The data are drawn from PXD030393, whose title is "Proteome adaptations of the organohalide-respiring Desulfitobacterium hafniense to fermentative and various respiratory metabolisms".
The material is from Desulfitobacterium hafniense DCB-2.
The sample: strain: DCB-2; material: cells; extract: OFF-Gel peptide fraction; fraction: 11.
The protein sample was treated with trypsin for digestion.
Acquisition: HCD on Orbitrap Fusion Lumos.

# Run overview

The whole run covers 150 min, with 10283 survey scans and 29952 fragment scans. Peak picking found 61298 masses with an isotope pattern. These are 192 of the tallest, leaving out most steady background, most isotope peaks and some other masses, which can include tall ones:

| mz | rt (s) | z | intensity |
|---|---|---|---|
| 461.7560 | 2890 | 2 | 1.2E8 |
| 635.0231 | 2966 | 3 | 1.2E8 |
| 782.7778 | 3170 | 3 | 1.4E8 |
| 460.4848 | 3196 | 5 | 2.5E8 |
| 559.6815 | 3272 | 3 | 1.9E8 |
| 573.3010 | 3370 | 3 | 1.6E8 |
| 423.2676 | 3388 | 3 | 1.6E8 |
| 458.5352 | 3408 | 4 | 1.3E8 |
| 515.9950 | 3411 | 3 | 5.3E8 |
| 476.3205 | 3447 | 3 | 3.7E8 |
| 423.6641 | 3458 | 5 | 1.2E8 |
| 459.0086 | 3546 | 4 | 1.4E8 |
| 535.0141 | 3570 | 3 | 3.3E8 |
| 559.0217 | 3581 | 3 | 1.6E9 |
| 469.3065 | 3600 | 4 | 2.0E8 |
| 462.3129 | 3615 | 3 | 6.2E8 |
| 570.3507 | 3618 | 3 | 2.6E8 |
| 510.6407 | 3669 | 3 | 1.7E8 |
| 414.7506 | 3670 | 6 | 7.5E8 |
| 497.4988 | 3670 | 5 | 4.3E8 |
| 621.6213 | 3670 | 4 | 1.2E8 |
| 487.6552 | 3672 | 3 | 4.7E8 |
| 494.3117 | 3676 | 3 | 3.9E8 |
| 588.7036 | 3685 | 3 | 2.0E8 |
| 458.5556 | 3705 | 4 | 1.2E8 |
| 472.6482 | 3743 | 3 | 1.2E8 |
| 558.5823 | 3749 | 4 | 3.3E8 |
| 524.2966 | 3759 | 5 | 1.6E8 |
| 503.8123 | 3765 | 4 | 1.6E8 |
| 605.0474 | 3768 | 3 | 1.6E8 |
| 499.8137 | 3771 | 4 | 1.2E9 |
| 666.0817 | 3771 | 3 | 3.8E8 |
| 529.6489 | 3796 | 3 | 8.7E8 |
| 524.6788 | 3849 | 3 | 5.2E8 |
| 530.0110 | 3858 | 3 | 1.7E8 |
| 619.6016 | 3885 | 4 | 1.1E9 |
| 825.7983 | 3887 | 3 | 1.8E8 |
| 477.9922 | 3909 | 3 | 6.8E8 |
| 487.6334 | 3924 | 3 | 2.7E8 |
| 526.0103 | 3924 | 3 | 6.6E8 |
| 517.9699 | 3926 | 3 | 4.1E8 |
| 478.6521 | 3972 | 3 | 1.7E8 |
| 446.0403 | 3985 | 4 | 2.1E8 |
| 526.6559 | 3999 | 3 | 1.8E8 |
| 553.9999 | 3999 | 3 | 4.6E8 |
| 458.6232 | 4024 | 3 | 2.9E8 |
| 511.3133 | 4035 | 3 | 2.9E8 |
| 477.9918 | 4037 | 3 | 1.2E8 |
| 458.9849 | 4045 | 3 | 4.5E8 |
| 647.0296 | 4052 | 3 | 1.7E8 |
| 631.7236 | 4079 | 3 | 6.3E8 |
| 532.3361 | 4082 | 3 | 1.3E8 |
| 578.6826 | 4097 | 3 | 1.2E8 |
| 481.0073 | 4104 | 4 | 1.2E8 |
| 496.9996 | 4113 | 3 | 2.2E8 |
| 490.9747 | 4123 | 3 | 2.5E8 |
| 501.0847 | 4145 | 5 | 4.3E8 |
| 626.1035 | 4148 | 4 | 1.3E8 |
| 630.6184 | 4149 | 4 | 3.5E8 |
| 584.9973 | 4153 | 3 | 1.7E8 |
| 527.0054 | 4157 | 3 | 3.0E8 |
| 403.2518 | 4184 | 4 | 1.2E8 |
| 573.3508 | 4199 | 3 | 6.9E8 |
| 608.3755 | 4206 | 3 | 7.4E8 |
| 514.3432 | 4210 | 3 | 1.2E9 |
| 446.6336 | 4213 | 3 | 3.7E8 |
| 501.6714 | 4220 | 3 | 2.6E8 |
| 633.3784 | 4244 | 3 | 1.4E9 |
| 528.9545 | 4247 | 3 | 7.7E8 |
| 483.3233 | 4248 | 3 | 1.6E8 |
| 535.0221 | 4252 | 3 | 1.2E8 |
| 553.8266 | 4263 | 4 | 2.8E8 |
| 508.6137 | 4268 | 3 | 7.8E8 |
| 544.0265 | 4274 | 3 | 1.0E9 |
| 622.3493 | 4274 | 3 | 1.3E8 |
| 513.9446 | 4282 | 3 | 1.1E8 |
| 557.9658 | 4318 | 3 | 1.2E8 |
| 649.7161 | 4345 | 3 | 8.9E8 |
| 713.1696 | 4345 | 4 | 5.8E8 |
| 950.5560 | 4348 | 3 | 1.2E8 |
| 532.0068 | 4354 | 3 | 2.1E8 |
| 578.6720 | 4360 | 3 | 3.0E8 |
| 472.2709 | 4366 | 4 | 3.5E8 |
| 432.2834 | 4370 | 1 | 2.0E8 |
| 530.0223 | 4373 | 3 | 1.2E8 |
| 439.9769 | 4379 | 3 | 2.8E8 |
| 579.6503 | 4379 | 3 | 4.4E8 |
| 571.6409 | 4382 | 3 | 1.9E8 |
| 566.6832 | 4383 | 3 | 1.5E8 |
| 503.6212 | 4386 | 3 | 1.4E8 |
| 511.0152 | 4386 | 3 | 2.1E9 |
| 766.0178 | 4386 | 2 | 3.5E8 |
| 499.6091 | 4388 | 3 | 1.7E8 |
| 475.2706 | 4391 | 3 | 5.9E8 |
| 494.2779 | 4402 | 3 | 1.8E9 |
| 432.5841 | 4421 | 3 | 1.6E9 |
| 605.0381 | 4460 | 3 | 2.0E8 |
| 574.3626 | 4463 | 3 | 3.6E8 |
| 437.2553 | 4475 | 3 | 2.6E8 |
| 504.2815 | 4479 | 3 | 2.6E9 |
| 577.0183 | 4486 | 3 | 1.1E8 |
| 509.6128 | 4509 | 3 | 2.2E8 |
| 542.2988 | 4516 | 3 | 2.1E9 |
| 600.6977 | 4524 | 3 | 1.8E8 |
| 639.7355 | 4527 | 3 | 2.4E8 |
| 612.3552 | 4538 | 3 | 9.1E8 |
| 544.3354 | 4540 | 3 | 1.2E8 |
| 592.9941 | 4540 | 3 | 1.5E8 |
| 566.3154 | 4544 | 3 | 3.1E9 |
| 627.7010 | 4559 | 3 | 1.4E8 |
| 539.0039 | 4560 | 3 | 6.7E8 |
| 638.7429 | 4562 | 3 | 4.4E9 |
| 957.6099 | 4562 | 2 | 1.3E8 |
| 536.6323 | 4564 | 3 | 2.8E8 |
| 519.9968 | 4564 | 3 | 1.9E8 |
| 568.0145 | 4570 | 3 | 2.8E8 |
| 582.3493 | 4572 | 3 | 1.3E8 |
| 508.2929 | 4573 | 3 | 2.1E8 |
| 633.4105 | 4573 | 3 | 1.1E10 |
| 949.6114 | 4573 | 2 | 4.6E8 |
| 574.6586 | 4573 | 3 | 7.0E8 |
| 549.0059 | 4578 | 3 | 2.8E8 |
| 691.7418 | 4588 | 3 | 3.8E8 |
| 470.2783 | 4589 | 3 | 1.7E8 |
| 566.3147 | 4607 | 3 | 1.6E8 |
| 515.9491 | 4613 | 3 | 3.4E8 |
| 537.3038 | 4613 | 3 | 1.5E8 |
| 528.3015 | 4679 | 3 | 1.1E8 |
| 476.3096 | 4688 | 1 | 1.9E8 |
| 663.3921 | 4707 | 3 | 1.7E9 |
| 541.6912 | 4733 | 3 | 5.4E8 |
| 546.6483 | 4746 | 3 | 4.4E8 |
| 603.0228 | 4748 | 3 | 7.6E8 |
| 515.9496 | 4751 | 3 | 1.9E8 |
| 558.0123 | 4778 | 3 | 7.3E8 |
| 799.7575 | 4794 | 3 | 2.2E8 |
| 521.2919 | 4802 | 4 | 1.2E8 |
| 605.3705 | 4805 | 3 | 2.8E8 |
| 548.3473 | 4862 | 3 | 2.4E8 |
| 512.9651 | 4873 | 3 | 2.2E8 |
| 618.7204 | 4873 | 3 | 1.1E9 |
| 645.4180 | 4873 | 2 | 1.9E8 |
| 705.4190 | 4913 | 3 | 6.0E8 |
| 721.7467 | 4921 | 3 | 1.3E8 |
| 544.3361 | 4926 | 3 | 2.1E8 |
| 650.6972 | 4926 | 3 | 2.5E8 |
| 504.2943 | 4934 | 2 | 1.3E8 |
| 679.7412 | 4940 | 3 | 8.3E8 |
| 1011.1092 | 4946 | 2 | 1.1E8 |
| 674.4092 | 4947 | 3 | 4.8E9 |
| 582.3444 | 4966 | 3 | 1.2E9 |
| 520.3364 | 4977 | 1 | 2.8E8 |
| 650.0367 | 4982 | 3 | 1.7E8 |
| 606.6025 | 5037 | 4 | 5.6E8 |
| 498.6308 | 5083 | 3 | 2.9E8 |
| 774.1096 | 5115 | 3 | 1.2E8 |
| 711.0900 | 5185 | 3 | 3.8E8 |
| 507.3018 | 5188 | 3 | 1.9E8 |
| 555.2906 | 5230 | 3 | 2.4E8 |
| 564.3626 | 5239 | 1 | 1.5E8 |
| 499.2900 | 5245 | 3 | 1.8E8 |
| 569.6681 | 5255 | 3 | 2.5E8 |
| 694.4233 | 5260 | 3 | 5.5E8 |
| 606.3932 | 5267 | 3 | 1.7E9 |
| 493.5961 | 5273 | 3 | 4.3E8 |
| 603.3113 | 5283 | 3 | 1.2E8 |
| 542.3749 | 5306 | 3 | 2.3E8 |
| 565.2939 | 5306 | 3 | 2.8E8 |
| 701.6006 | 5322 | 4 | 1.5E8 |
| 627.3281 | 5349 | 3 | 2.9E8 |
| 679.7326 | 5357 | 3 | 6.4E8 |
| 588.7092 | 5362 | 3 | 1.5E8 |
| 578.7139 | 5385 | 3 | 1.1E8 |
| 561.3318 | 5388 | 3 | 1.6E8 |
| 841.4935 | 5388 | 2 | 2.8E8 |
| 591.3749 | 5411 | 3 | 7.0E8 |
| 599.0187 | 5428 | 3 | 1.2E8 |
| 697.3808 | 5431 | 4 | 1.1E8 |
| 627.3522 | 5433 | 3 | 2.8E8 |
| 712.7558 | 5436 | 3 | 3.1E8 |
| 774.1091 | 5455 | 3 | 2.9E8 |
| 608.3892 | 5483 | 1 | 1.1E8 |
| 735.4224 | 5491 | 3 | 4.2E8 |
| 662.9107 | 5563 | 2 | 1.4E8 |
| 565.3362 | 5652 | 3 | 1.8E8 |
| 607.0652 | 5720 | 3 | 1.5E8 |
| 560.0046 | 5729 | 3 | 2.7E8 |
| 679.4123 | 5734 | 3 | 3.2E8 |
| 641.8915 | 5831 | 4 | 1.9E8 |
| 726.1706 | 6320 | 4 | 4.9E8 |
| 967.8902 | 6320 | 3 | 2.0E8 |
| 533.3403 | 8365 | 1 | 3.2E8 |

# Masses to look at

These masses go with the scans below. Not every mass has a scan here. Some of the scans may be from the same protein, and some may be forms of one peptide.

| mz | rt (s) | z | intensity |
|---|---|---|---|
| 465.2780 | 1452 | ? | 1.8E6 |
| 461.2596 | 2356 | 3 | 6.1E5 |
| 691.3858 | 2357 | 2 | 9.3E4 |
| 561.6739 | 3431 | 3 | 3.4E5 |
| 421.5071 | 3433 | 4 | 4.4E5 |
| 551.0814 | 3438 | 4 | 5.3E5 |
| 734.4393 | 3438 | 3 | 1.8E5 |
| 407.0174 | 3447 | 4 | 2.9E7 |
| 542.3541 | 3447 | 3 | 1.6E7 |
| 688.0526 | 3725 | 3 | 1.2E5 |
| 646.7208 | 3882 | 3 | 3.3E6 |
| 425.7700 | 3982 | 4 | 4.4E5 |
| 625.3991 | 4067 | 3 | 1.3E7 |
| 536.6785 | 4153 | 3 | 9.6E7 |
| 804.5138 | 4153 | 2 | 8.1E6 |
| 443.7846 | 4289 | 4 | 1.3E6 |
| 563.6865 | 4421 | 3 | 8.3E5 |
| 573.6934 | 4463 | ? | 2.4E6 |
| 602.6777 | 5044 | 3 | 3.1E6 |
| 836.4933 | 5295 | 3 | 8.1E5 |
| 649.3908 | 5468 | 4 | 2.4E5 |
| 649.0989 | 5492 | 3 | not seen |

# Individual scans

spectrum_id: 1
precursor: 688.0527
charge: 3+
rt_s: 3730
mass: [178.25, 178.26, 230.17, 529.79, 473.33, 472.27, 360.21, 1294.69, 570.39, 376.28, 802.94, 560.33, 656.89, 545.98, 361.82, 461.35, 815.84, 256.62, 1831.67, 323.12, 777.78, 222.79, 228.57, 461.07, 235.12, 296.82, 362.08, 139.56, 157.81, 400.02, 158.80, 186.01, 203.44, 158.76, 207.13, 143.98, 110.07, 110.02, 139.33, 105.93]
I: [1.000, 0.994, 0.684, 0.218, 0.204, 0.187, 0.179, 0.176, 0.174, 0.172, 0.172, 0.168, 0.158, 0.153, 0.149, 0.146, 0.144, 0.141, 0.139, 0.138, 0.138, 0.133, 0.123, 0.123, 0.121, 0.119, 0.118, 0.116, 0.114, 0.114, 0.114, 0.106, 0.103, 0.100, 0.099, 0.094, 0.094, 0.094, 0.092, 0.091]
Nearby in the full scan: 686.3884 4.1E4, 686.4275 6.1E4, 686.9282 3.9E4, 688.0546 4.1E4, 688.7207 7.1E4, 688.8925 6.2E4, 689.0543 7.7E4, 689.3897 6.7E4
Matches: no reliable match

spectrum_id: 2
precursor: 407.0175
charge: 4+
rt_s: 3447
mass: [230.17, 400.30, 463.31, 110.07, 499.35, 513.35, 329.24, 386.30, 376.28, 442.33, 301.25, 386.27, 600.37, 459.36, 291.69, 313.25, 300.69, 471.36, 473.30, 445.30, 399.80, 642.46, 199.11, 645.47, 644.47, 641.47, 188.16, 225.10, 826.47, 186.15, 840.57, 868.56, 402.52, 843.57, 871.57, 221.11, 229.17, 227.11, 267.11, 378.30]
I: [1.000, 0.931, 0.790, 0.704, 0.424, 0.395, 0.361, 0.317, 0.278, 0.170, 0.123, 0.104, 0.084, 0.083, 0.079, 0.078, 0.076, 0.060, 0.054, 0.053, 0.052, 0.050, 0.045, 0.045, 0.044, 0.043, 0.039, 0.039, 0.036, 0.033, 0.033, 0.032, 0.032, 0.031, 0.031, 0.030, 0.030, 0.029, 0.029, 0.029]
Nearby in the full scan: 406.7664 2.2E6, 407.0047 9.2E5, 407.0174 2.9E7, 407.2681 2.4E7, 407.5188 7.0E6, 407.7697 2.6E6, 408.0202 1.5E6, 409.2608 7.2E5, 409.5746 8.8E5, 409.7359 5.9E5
Matches:
#1 (+229.16)-VLK(+229.16)PEHSK(+229.16), probability 0.99
Fragment assignments: 110.07 = immonium H; 199.11 = int(PE-CO); 225.10 = int(HS); 227.11 = int(PE); 230.17 = intact tag; 267.11 = int(EH); 291.69 = y3-H2O++; 300.69 = y3++; 301.25 = a1; 329.24 = b1; 376.28 = y1; 400.30 = b3++; 402.52 = prec-H2O++++; 442.33 = b2; 445.30 = y2-H2O; 463.31 = y2; 471.36 = int(LK(+229.16)); 513.35 = b5++; 600.37 = y3; 826.47 = y5

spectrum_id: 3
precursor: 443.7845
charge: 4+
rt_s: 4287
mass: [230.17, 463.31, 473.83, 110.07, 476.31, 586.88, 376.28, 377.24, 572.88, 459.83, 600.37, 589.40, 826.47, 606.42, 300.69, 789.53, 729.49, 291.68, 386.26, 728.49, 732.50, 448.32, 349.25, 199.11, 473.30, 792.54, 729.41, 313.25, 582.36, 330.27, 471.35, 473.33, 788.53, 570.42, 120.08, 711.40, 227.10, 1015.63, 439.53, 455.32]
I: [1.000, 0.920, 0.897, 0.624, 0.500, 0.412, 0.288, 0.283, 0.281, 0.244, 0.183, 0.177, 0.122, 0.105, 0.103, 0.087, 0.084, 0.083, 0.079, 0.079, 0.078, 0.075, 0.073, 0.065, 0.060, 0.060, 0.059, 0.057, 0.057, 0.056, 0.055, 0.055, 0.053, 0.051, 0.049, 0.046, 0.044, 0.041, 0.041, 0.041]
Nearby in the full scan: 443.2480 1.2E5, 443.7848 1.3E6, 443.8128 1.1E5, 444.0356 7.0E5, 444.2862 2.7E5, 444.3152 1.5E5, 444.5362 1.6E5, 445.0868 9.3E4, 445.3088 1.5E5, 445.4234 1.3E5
Against scan 2, the neutral mass is about 147.07 Da heavier. Recurring here: that scan's y1, y2, y3, y3++ and y5. Shifted by that mass, divided by the ion's charge: scan 2's b1 to 476.31 (b2 here), b2 to 589.40 (b3 here), b3++ to 473.83 (b4++ here), b5++ to 586.88 (b6++ here).
Matches:
#1 (+229.16)-FVLK(+229.16)PEHSK(+229.16), probability 0.99
Fragment assignments: 110.07 = immonium H; 120.08 = immonium F; 199.11 = int(PE-CO); 227.10 = int(PE); 230.17 = intact tag; 291.68 = y3-H2O++; 300.69 = y3++; 349.25 = a1; 376.28 = y1; 377.24 = b1; 439.53 = prec-NH3++++; 448.32 = a2; 455.32 = int(K(+229.16)P); 463.31 = y2; 471.35 = int(LK(+229.16)); 473.83 = b4++; 476.31 = b2; 570.42 = int(VLK(+229.16)); 582.36 = y3-H2O; 586.88 = b6++; 589.40 = b3; 600.37 = y3; 711.40 = y4-H2O; 729.41 = y4; 826.47 = y5

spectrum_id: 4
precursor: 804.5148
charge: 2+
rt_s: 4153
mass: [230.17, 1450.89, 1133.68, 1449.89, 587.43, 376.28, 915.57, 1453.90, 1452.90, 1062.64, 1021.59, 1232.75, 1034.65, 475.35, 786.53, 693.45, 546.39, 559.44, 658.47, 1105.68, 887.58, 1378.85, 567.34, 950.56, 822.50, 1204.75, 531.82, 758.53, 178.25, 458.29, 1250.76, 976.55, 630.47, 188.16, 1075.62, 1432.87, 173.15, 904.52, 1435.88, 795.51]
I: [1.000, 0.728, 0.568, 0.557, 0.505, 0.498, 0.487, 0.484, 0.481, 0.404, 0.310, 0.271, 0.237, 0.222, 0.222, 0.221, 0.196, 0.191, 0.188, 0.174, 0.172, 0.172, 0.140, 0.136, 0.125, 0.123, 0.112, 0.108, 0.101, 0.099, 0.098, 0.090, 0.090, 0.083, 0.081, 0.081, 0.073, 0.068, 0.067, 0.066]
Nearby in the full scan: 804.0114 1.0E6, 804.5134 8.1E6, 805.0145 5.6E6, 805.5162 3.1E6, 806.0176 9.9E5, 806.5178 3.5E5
Matches:
#1 (+229.16)-K(+229.16)AQEFAVK(+229.16), probability 0.99
Fragment assignments: 230.17 = intact tag; 376.28 = y1; 458.29 = b4++; 475.35 = y2; 531.82 = b5++; 546.39 = y3; 559.44 = a1; 567.34 = b6++; 587.43 = b1; 630.47 = a2; 658.47 = b2; 693.45 = y4; 758.53 = a3; 786.53 = b3; 795.51 = prec-H2O++; 822.50 = y5; 887.58 = a4; 915.57 = b4; 950.56 = y6; 1021.59 = y7; 1034.65 = a5; 1062.64 = b5; 1105.68 = a6; 1133.68 = b6; 1204.75 = a7; 1232.75 = b7

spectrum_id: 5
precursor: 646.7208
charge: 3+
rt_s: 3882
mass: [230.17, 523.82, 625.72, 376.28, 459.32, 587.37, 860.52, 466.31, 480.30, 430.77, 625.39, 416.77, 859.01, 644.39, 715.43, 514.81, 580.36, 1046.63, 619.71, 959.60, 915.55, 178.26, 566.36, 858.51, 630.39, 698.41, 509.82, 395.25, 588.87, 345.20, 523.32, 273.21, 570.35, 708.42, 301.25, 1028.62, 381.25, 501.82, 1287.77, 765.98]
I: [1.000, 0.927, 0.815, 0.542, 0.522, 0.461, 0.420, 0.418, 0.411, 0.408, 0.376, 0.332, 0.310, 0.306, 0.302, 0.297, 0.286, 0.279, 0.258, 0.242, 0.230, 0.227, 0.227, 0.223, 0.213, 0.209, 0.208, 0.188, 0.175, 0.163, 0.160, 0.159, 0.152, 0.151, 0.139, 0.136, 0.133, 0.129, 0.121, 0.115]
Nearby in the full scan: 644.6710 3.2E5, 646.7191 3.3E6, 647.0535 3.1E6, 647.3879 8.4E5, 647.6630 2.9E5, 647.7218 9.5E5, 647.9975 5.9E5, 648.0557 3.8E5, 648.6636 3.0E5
Matches:
#1 (+229.16)-DK(+229.16)SAVSLQQM(+15.99)K(+229.16), probability 0.99
Fragment assignments: 230.17 = intact tag; 345.20 = b1; 376.28 = y1; 395.25 = b3++; 430.77 = b4++; 459.32 = y2-CH4SO; 480.30 = b5++; 514.81 = b6-H2O++; 523.32 = y2; 523.82 = b6++; 580.36 = b7++; 587.37 = y3-CH4SO; 625.39 = prec-CH4SO+++; 625.72 = prec-CH4SO+++ isotope; 644.39 = b8++; 708.42 = b9++; 715.43 = y4-CH4SO; 915.55 = y6-CH4SO; 959.60 = b5; 1028.62 = b6-H2O; 1046.63 = b6; 1287.77 = b8

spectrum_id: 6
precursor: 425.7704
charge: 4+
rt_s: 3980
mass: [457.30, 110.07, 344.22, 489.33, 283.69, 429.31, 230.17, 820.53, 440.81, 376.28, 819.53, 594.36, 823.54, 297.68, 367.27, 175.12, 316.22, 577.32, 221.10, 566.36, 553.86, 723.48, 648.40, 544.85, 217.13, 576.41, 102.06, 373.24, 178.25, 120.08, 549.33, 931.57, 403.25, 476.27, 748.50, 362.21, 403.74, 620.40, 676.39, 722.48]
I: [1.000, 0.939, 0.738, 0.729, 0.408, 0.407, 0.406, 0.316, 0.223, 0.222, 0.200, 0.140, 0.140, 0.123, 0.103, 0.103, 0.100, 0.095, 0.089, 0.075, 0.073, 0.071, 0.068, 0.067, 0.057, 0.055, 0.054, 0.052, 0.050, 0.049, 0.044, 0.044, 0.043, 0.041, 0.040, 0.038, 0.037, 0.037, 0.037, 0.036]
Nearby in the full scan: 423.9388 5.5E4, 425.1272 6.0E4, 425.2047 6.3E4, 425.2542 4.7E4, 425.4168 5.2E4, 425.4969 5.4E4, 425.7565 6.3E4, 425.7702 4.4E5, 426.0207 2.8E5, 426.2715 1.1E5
Matches:
#1 (+229.16)-NLHEPFK(+229.16)K(+229.16), probability 0.99
Fragment assignments: 102.06 = immonium E; 110.07 = immonium H; 120.08 = immonium F; 230.17 = intact tag; 297.68 = b3++; 316.22 = a1; 344.22 = b1; 362.21 = b4++; 367.27 = y2++; 376.28 = y1; 429.31 = a2; 440.81 = y3++; 457.30 = b2; 489.33 = y4++; 544.85 = y5-H2O++; 553.86 = y5++; 566.36 = a3; 594.36 = b3

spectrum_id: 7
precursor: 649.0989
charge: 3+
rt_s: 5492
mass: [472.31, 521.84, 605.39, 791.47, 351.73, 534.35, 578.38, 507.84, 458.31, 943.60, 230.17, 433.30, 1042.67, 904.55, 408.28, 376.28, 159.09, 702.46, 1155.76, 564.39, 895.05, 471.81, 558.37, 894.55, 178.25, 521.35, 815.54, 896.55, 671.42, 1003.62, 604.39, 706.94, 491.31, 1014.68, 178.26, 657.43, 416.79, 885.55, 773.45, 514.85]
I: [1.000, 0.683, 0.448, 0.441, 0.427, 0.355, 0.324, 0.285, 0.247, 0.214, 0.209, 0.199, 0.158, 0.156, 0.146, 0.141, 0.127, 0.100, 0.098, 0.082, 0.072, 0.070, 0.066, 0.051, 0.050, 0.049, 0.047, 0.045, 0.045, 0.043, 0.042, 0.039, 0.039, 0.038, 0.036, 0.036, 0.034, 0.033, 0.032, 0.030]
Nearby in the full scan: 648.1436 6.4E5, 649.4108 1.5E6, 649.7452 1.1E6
Matches:
#1 (+229.16)-K(+229.16)VLTQSILIDK(+229.16), probability 0.75
#2 none of these, probability 0.25
Fragment assignments: 230.17 = intact tag; 376.28 = y1; 491.31 = y2; 514.85 = b5++; 558.37 = b6++; 604.39 = y3; 671.42 = y10-NH3++

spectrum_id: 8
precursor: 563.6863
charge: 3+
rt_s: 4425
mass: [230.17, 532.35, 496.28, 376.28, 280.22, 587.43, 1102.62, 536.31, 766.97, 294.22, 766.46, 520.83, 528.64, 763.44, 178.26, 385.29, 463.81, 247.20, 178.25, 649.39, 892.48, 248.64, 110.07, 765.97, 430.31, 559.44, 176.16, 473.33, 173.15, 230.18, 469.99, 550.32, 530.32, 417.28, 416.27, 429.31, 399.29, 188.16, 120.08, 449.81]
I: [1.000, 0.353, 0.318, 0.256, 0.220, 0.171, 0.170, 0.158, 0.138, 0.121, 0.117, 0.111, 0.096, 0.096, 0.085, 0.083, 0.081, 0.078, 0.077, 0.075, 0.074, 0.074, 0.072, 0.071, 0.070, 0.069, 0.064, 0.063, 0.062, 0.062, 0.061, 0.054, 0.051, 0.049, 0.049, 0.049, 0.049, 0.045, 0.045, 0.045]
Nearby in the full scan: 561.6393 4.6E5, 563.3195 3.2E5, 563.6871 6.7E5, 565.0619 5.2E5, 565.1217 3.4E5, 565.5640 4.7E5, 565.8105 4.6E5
Matches:
#1 (+229.16)-K(+229.16)PLENLC(+57.02)K(+229.16), probability 0.99
Fragment assignments: 230.17 = intact tag; 294.22 = b1++; 376.28 = y1; 399.29 = b3++; 463.81 = b4++; 520.83 = b5++; 536.31 = y2; 559.44 = a1; 587.43 = b1; 649.39 = y3; 763.44 = y4; 892.48 = y5; 1102.62 = y7

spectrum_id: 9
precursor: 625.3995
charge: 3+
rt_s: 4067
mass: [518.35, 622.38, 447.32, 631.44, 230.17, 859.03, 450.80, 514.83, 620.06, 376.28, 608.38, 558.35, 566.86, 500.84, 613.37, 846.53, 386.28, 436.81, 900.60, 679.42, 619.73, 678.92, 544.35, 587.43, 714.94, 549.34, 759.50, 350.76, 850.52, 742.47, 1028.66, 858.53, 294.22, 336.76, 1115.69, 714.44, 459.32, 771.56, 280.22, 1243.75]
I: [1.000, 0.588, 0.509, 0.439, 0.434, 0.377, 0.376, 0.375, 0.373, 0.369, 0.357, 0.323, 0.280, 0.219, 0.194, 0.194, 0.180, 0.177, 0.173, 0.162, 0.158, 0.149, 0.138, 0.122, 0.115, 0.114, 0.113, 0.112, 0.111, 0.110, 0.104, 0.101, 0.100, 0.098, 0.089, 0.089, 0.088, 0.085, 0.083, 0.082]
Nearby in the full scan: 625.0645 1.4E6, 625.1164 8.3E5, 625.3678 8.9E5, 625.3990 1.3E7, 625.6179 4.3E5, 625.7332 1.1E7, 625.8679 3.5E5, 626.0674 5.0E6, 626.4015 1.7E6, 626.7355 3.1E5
Matches:
#1 (+229.16)-K(+229.16)LAEQSQIAAK(+229.16), probability 0.99
Fragment assignments: 230.17 = intact tag; 294.22 = b1++; 350.76 = b2++; 376.28 = y1; 386.28 = b3++; 447.32 = y2; 450.80 = b4++; 514.83 = b5++; 518.35 = y3; 549.34 = b6-H2O++; 558.35 = b6++; 587.43 = b1; 613.37 = b7-H2O++; 619.73 = prec-NH3+++; 622.38 = b7++; 631.44 = y4; 678.92 = b8++; 679.42 = b8++ isotope; 714.44 = b9++; 714.94 = b9++ isotope; 742.47 = y5-NH3; 759.50 = y5; 771.56 = b3; 846.53 = y6; 900.60 = b4; 1028.66 = b5; 1115.69 = b6; 1243.75 = b7

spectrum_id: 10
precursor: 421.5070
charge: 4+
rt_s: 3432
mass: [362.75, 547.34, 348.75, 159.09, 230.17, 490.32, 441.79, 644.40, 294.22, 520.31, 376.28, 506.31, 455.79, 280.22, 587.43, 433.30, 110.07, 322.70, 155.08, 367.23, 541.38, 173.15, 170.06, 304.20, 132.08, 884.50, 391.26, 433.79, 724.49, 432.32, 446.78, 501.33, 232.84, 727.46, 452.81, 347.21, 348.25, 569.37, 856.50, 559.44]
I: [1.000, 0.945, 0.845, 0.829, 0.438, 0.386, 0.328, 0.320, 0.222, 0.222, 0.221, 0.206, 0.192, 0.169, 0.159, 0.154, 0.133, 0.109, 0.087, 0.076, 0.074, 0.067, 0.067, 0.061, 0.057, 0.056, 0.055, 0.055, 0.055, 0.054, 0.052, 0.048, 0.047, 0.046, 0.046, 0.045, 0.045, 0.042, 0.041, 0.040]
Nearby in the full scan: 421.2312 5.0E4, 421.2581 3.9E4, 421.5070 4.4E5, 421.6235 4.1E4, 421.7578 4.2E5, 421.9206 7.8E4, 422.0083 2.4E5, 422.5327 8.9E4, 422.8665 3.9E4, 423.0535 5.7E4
Matches:
#1 (+229.16)-K(+229.16)HWEPGGGK(+229.16), probability 0.99
Fragment assignments: 110.07 = immonium H; 155.08 = int(PG); 159.09 = immonium W; 230.17 = intact tag; 294.22 = b1++; 304.20 = b3+++; 322.70 = y5++; 347.21 = b4+++; 362.75 = b2++; 376.28 = y1; 433.30 = y2; 455.79 = b3++; 490.32 = y3; 520.31 = b4++; 547.34 = y4; 559.44 = a1; 587.43 = b1; 644.40 = y5; 724.49 = b2

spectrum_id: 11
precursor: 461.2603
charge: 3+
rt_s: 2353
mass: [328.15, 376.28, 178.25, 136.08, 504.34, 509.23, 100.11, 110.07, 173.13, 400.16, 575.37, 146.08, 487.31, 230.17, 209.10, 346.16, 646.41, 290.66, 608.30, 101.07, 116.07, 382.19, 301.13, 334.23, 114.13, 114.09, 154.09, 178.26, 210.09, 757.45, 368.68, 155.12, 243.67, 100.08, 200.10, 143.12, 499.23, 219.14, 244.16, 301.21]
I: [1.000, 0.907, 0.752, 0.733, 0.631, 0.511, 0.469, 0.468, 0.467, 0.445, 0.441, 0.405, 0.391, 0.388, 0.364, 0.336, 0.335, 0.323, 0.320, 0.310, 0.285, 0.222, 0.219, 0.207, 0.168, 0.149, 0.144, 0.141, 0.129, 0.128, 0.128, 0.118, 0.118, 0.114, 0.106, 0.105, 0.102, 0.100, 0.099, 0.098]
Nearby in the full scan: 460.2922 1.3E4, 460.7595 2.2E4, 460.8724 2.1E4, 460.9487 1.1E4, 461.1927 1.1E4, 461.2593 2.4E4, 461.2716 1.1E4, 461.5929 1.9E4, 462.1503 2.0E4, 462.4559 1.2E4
Matches:
#1 HAHYVQAAQK(+229.16), probability 0.99
Fragment assignments: 101.07 = immonium Q; 110.07 = immonium H; 136.08 = immonium Y; 200.10 = int(QA); 209.10 = b2; 230.17 = intact tag; 244.16 = y2-NH3++; 301.13 = int(HY); 328.15 = b3-H2O; 346.16 = b3; 368.68 = b6++; 376.28 = y1; 487.31 = y2-NH3; 504.34 = y2; 509.23 = b4; 575.37 = y3; 608.30 = b5; 646.41 = y4; 757.45 = y5-NH3

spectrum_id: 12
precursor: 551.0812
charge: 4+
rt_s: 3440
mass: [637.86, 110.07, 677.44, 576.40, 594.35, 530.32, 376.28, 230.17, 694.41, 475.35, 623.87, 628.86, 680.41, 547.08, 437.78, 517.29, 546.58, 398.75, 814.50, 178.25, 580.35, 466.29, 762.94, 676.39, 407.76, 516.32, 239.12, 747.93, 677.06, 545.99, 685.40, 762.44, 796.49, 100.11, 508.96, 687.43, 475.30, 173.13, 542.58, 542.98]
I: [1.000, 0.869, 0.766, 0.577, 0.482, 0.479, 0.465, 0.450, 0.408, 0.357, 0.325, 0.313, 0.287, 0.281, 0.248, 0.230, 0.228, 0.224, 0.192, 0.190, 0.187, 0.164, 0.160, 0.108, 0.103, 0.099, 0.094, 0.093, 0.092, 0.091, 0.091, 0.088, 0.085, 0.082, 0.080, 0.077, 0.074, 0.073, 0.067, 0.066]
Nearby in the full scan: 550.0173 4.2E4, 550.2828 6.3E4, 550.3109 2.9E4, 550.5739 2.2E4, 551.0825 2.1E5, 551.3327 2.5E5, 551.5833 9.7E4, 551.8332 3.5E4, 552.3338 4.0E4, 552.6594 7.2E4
Matches:
#1 (+229.16)-ATDK(+229.16)GQQSIHTTVK(+229.16), probability 0.99
Fragment assignments: 110.07 = immonium H; 230.17 = intact tag; 239.12 = int(HT); 376.28 = y1; 398.75 = y5-H2O++; 407.76 = y5++; 437.78 = b4++; 466.29 = b5++; 475.35 = y2; 508.96 = b10+++; 517.29 = b3; 530.32 = b6++; 546.58 = prec-H2O++++; 576.40 = y3; 594.35 = b7++; 628.86 = b8-H2O++; 637.86 = b8++; 677.44 = y4; 685.40 = b9-H2O++; 694.41 = b9++; 762.94 = b10++; 796.49 = y5-H2O; 814.50 = y5

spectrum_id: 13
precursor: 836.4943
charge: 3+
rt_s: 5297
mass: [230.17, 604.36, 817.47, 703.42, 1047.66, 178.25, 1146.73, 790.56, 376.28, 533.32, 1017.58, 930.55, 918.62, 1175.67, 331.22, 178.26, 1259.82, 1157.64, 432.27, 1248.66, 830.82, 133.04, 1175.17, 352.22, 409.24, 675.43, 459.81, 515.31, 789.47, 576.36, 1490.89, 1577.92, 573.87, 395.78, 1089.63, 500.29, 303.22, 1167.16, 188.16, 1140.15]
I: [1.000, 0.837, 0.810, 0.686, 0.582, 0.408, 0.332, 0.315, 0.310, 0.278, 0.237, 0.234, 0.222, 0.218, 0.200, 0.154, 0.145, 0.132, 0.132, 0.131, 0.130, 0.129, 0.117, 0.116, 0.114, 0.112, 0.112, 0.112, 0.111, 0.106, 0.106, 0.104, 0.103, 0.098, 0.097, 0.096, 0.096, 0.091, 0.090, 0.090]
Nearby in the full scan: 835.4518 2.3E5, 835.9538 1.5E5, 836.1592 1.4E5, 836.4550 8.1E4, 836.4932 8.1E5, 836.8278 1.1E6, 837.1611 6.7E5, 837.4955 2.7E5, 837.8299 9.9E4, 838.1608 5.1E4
Matches:
#1 (+229.16)-TTTAVNLSAC(+57.02)LVEQGK(+229.16)K(+229.16), probability 0.99
Fragment assignments: 133.04 = immonium C(cam); 230.17 = intact tag; 303.22 = a1; 331.22 = b1; 376.28 = y1; 395.78 = y3++; 432.27 = b2; 459.81 = y4++; 515.31 = b3-H2O; 533.32 = b3; 573.87 = y6++; 576.36 = a4; 604.36 = b4; 675.43 = a5; 703.42 = b5; 789.47 = y10++; 790.56 = y3; 817.47 = b6; 830.82 = prec-NH3+++; 918.62 = y4; 930.55 = b7; 1017.58 = b8; 1047.66 = y5; 1146.73 = y6; 1248.66 = b10; 1259.82 = y7; 1490.89 = y9; 1577.92 = y10

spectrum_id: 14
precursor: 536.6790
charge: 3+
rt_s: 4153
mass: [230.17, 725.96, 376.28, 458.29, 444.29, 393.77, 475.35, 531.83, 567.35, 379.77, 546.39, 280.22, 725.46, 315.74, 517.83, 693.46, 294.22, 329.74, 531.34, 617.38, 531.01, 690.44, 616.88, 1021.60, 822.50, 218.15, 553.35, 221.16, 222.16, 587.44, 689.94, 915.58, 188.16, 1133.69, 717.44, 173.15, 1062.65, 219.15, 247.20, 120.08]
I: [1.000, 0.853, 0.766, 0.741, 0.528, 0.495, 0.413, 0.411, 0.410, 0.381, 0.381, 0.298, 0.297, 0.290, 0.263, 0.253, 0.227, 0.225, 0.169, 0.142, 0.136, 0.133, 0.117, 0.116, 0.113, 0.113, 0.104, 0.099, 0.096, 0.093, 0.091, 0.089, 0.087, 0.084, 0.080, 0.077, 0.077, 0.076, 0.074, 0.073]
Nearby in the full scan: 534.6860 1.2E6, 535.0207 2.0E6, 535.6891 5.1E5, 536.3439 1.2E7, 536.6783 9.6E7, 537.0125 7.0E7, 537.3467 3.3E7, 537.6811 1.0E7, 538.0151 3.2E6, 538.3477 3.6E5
The same neutral mass as scan 4, at another charge and at about the same time. Recurring here: scan 4's b6, b6++, y1, y2, y3, y4, y5 and y7.
Matches:
#1 (+229.16)-K(+229.16)AQEFAVK(+229.16), probability 0.99
Fragment assignments: 120.08 = immonium F; 230.17 = intact tag; 294.22 = b1++; 329.74 = b2++; 376.28 = y1; 393.77 = b3++; 458.29 = b4++; 475.35 = y2; 531.01 = prec-NH3+++; 531.34 = prec-NH3+++ isotope; 531.83 = b5++; 546.39 = y3; 567.35 = b6++; 587.44 = b1; 616.88 = b7++; 617.38 = b7++ isotope; 693.46 = y4; 822.50 = y5; 915.58 = b4; 1021.60 = y7; 1062.65 = b5; 1133.69 = b6

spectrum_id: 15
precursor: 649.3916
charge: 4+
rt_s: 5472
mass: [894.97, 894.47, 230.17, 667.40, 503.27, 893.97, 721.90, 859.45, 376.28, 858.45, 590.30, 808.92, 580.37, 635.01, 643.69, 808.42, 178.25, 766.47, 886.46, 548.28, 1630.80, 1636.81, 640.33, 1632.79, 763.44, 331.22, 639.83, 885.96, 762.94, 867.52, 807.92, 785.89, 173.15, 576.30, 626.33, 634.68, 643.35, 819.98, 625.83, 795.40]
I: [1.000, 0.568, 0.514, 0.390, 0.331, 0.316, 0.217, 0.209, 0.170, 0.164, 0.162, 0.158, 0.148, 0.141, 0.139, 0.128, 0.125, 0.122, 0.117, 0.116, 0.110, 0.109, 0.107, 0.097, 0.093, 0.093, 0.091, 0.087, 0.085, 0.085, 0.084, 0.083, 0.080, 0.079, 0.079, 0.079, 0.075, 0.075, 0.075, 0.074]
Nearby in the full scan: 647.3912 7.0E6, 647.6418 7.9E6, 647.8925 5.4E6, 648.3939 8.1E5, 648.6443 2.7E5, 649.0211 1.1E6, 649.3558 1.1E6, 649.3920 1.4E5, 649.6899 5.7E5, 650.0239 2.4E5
Matches:
#1 (+229.16)-DK(+229.16)RFENLYLLPAAQTK(+229.16), probability 0.45
#2 none of these, probability 0.55
Fragment assignments: 230.17 = intact tag; 376.28 = y1; 762.94 = b8++; 763.44 = b8++ isotope; 867.52 = b10-NH3++

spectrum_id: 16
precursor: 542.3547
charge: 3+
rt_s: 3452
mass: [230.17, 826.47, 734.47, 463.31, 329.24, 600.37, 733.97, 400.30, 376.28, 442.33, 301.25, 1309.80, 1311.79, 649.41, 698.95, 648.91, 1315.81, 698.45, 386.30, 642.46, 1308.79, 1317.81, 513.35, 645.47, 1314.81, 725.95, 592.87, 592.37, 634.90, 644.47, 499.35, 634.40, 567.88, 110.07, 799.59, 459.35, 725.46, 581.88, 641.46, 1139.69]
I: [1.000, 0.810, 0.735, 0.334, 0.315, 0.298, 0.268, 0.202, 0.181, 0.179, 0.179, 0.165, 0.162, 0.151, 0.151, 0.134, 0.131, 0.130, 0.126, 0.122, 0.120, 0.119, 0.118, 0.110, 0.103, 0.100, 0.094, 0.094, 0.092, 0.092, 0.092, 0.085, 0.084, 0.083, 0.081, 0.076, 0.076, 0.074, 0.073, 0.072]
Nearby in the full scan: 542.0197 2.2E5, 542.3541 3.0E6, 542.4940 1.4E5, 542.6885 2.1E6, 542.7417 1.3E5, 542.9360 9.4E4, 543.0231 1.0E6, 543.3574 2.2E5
The same neutral mass as scan 2, in a different charge state and at about the same time. Shared peaks include that scan's b1, b2, b3++, b5++, y1, y2, y3 and y5.
Matches:
#1 (+229.16)-VLK(+229.16)PEHSK(+229.16), probability 0.99
Fragment assignments: 110.07 = immonium H; 230.17 = intact tag; 301.25 = a1; 329.24 = b1; 376.28 = y1; 400.30 = b3++; 442.33 = b2; 463.31 = y2; 513.35 = b5++; 581.88 = b6++; 592.37 = y6++; 592.87 = y6++ isotope; 600.37 = y3; 648.91 = y7++; 649.41 = y7++ isotope; 799.59 = b3; 826.47 = y5

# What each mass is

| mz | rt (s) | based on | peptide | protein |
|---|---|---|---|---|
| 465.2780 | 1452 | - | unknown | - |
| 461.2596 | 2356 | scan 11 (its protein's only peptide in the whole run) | HAHYVQAAQK(+229.16) | Binding-protein-dependent transport systems inner membrane component (B8G212) (rests on one peptide) |
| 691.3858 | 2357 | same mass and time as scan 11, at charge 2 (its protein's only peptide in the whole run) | HAHYVQAAQK(+229.16) | Binding-protein-dependent transport systems inner membrane component (B8G212) (rests on one peptide) |
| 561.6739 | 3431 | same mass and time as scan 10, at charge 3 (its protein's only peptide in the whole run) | (+229.16)-K(+229.16)HWEPGGGK(+229.16) | Molybdopterin oxidoreductase (B8FXU4) (rests on one peptide) |
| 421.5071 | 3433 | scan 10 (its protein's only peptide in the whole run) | (+229.16)-K(+229.16)HWEPGGGK(+229.16) | Molybdopterin oxidoreductase (B8FXU4) (rests on one peptide) |
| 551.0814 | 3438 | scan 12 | (+229.16)-ATDK(+229.16)GQQSIHTTVK(+229.16) | Methyl-accepting chemotaxis sensory transducer with Cache sensor (B8FY43) |
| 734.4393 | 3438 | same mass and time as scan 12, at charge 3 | (+229.16)-ATDK(+229.16)GQQSIHTTVK(+229.16) | Methyl-accepting chemotaxis sensory transducer with Cache sensor (B8FY43) |
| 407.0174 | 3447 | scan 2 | (+229.16)-VLK(+229.16)PEHSK(+229.16) | Anaerobic ribonucleoside-triphosphate reductase (B8G1P5) |
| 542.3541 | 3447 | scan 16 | (+229.16)-VLK(+229.16)PEHSK(+229.16) | Anaerobic ribonucleoside-triphosphate reductase (B8G1P5) |
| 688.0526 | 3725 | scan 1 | unknown | - |
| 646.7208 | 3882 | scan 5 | (+229.16)-DK(+229.16)SAVSLQQM(+15.99)K(+229.16) | Septum site-determining protein MinD (B8FUT1) |
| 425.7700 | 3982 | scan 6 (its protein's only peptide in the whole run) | (+229.16)-NLHEPFK(+229.16)K(+229.16) | histidine kinase (B8G1J5) (rests on one peptide) |
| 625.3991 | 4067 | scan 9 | (+229.16)-K(+229.16)LAEQSQIAAK(+229.16) | Methyl-accepting chemotaxis sensory transducer with Cache sensor (B8FY43) |
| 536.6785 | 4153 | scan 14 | (+229.16)-K(+229.16)AQEFAVK(+229.16) | Anaerobic ribonucleoside-triphosphate reductase (B8G1P5) |
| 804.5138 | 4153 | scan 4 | (+229.16)-K(+229.16)AQEFAVK(+229.16) | Anaerobic ribonucleoside-triphosphate reductase (B8G1P5) |
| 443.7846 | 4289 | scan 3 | (+229.16)-FVLK(+229.16)PEHSK(+229.16) | Anaerobic ribonucleoside-triphosphate reductase (B8G1P5) |
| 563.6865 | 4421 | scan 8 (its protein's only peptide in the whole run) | (+229.16)-K(+229.16)PLENLC(+57.02)K(+229.16) | AzlC family protein (B8FQ98) (rests on one peptide) |
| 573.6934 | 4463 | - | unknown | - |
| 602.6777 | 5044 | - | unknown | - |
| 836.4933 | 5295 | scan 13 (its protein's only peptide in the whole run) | (+229.16)-TTTAVNLSAC(+57.02)LVEQGK(+229.16)K(+229.16) | Sporulation initiation inhibitor protein Soj (B8G0L0) (rests on one peptide) |
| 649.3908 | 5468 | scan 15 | (+229.16)-DK(+229.16)RFENLYLLPAAQTK(+229.16) (only a guess) | Septum site-determining protein MinD (B8FUT1), if the peptide is right |
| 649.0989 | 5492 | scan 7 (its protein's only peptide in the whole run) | (+229.16)-K(+229.16)VLTQSILIDK(+229.16) (uncertain) | Transcriptional regulator, XRE family (B8FRZ5), if the peptide is right (rests on one peptide) |

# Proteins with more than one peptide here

- Scans 2, 3, 4, 14 and 16: 3 peptides of Anaerobic ribonucleoside-triphosphate reductase (Dhaf_0351, B8G1P5). These scans cover residues 149-157 and 317-324 of its 789 residues.
- Scans 9 and 12: 2 peptides of Methyl-accepting chemotaxis sensory transducer with Cache sensor (Dhaf_0079, B8FY43). These scans cover residues 365-378 and 448-458 of its 588 residues.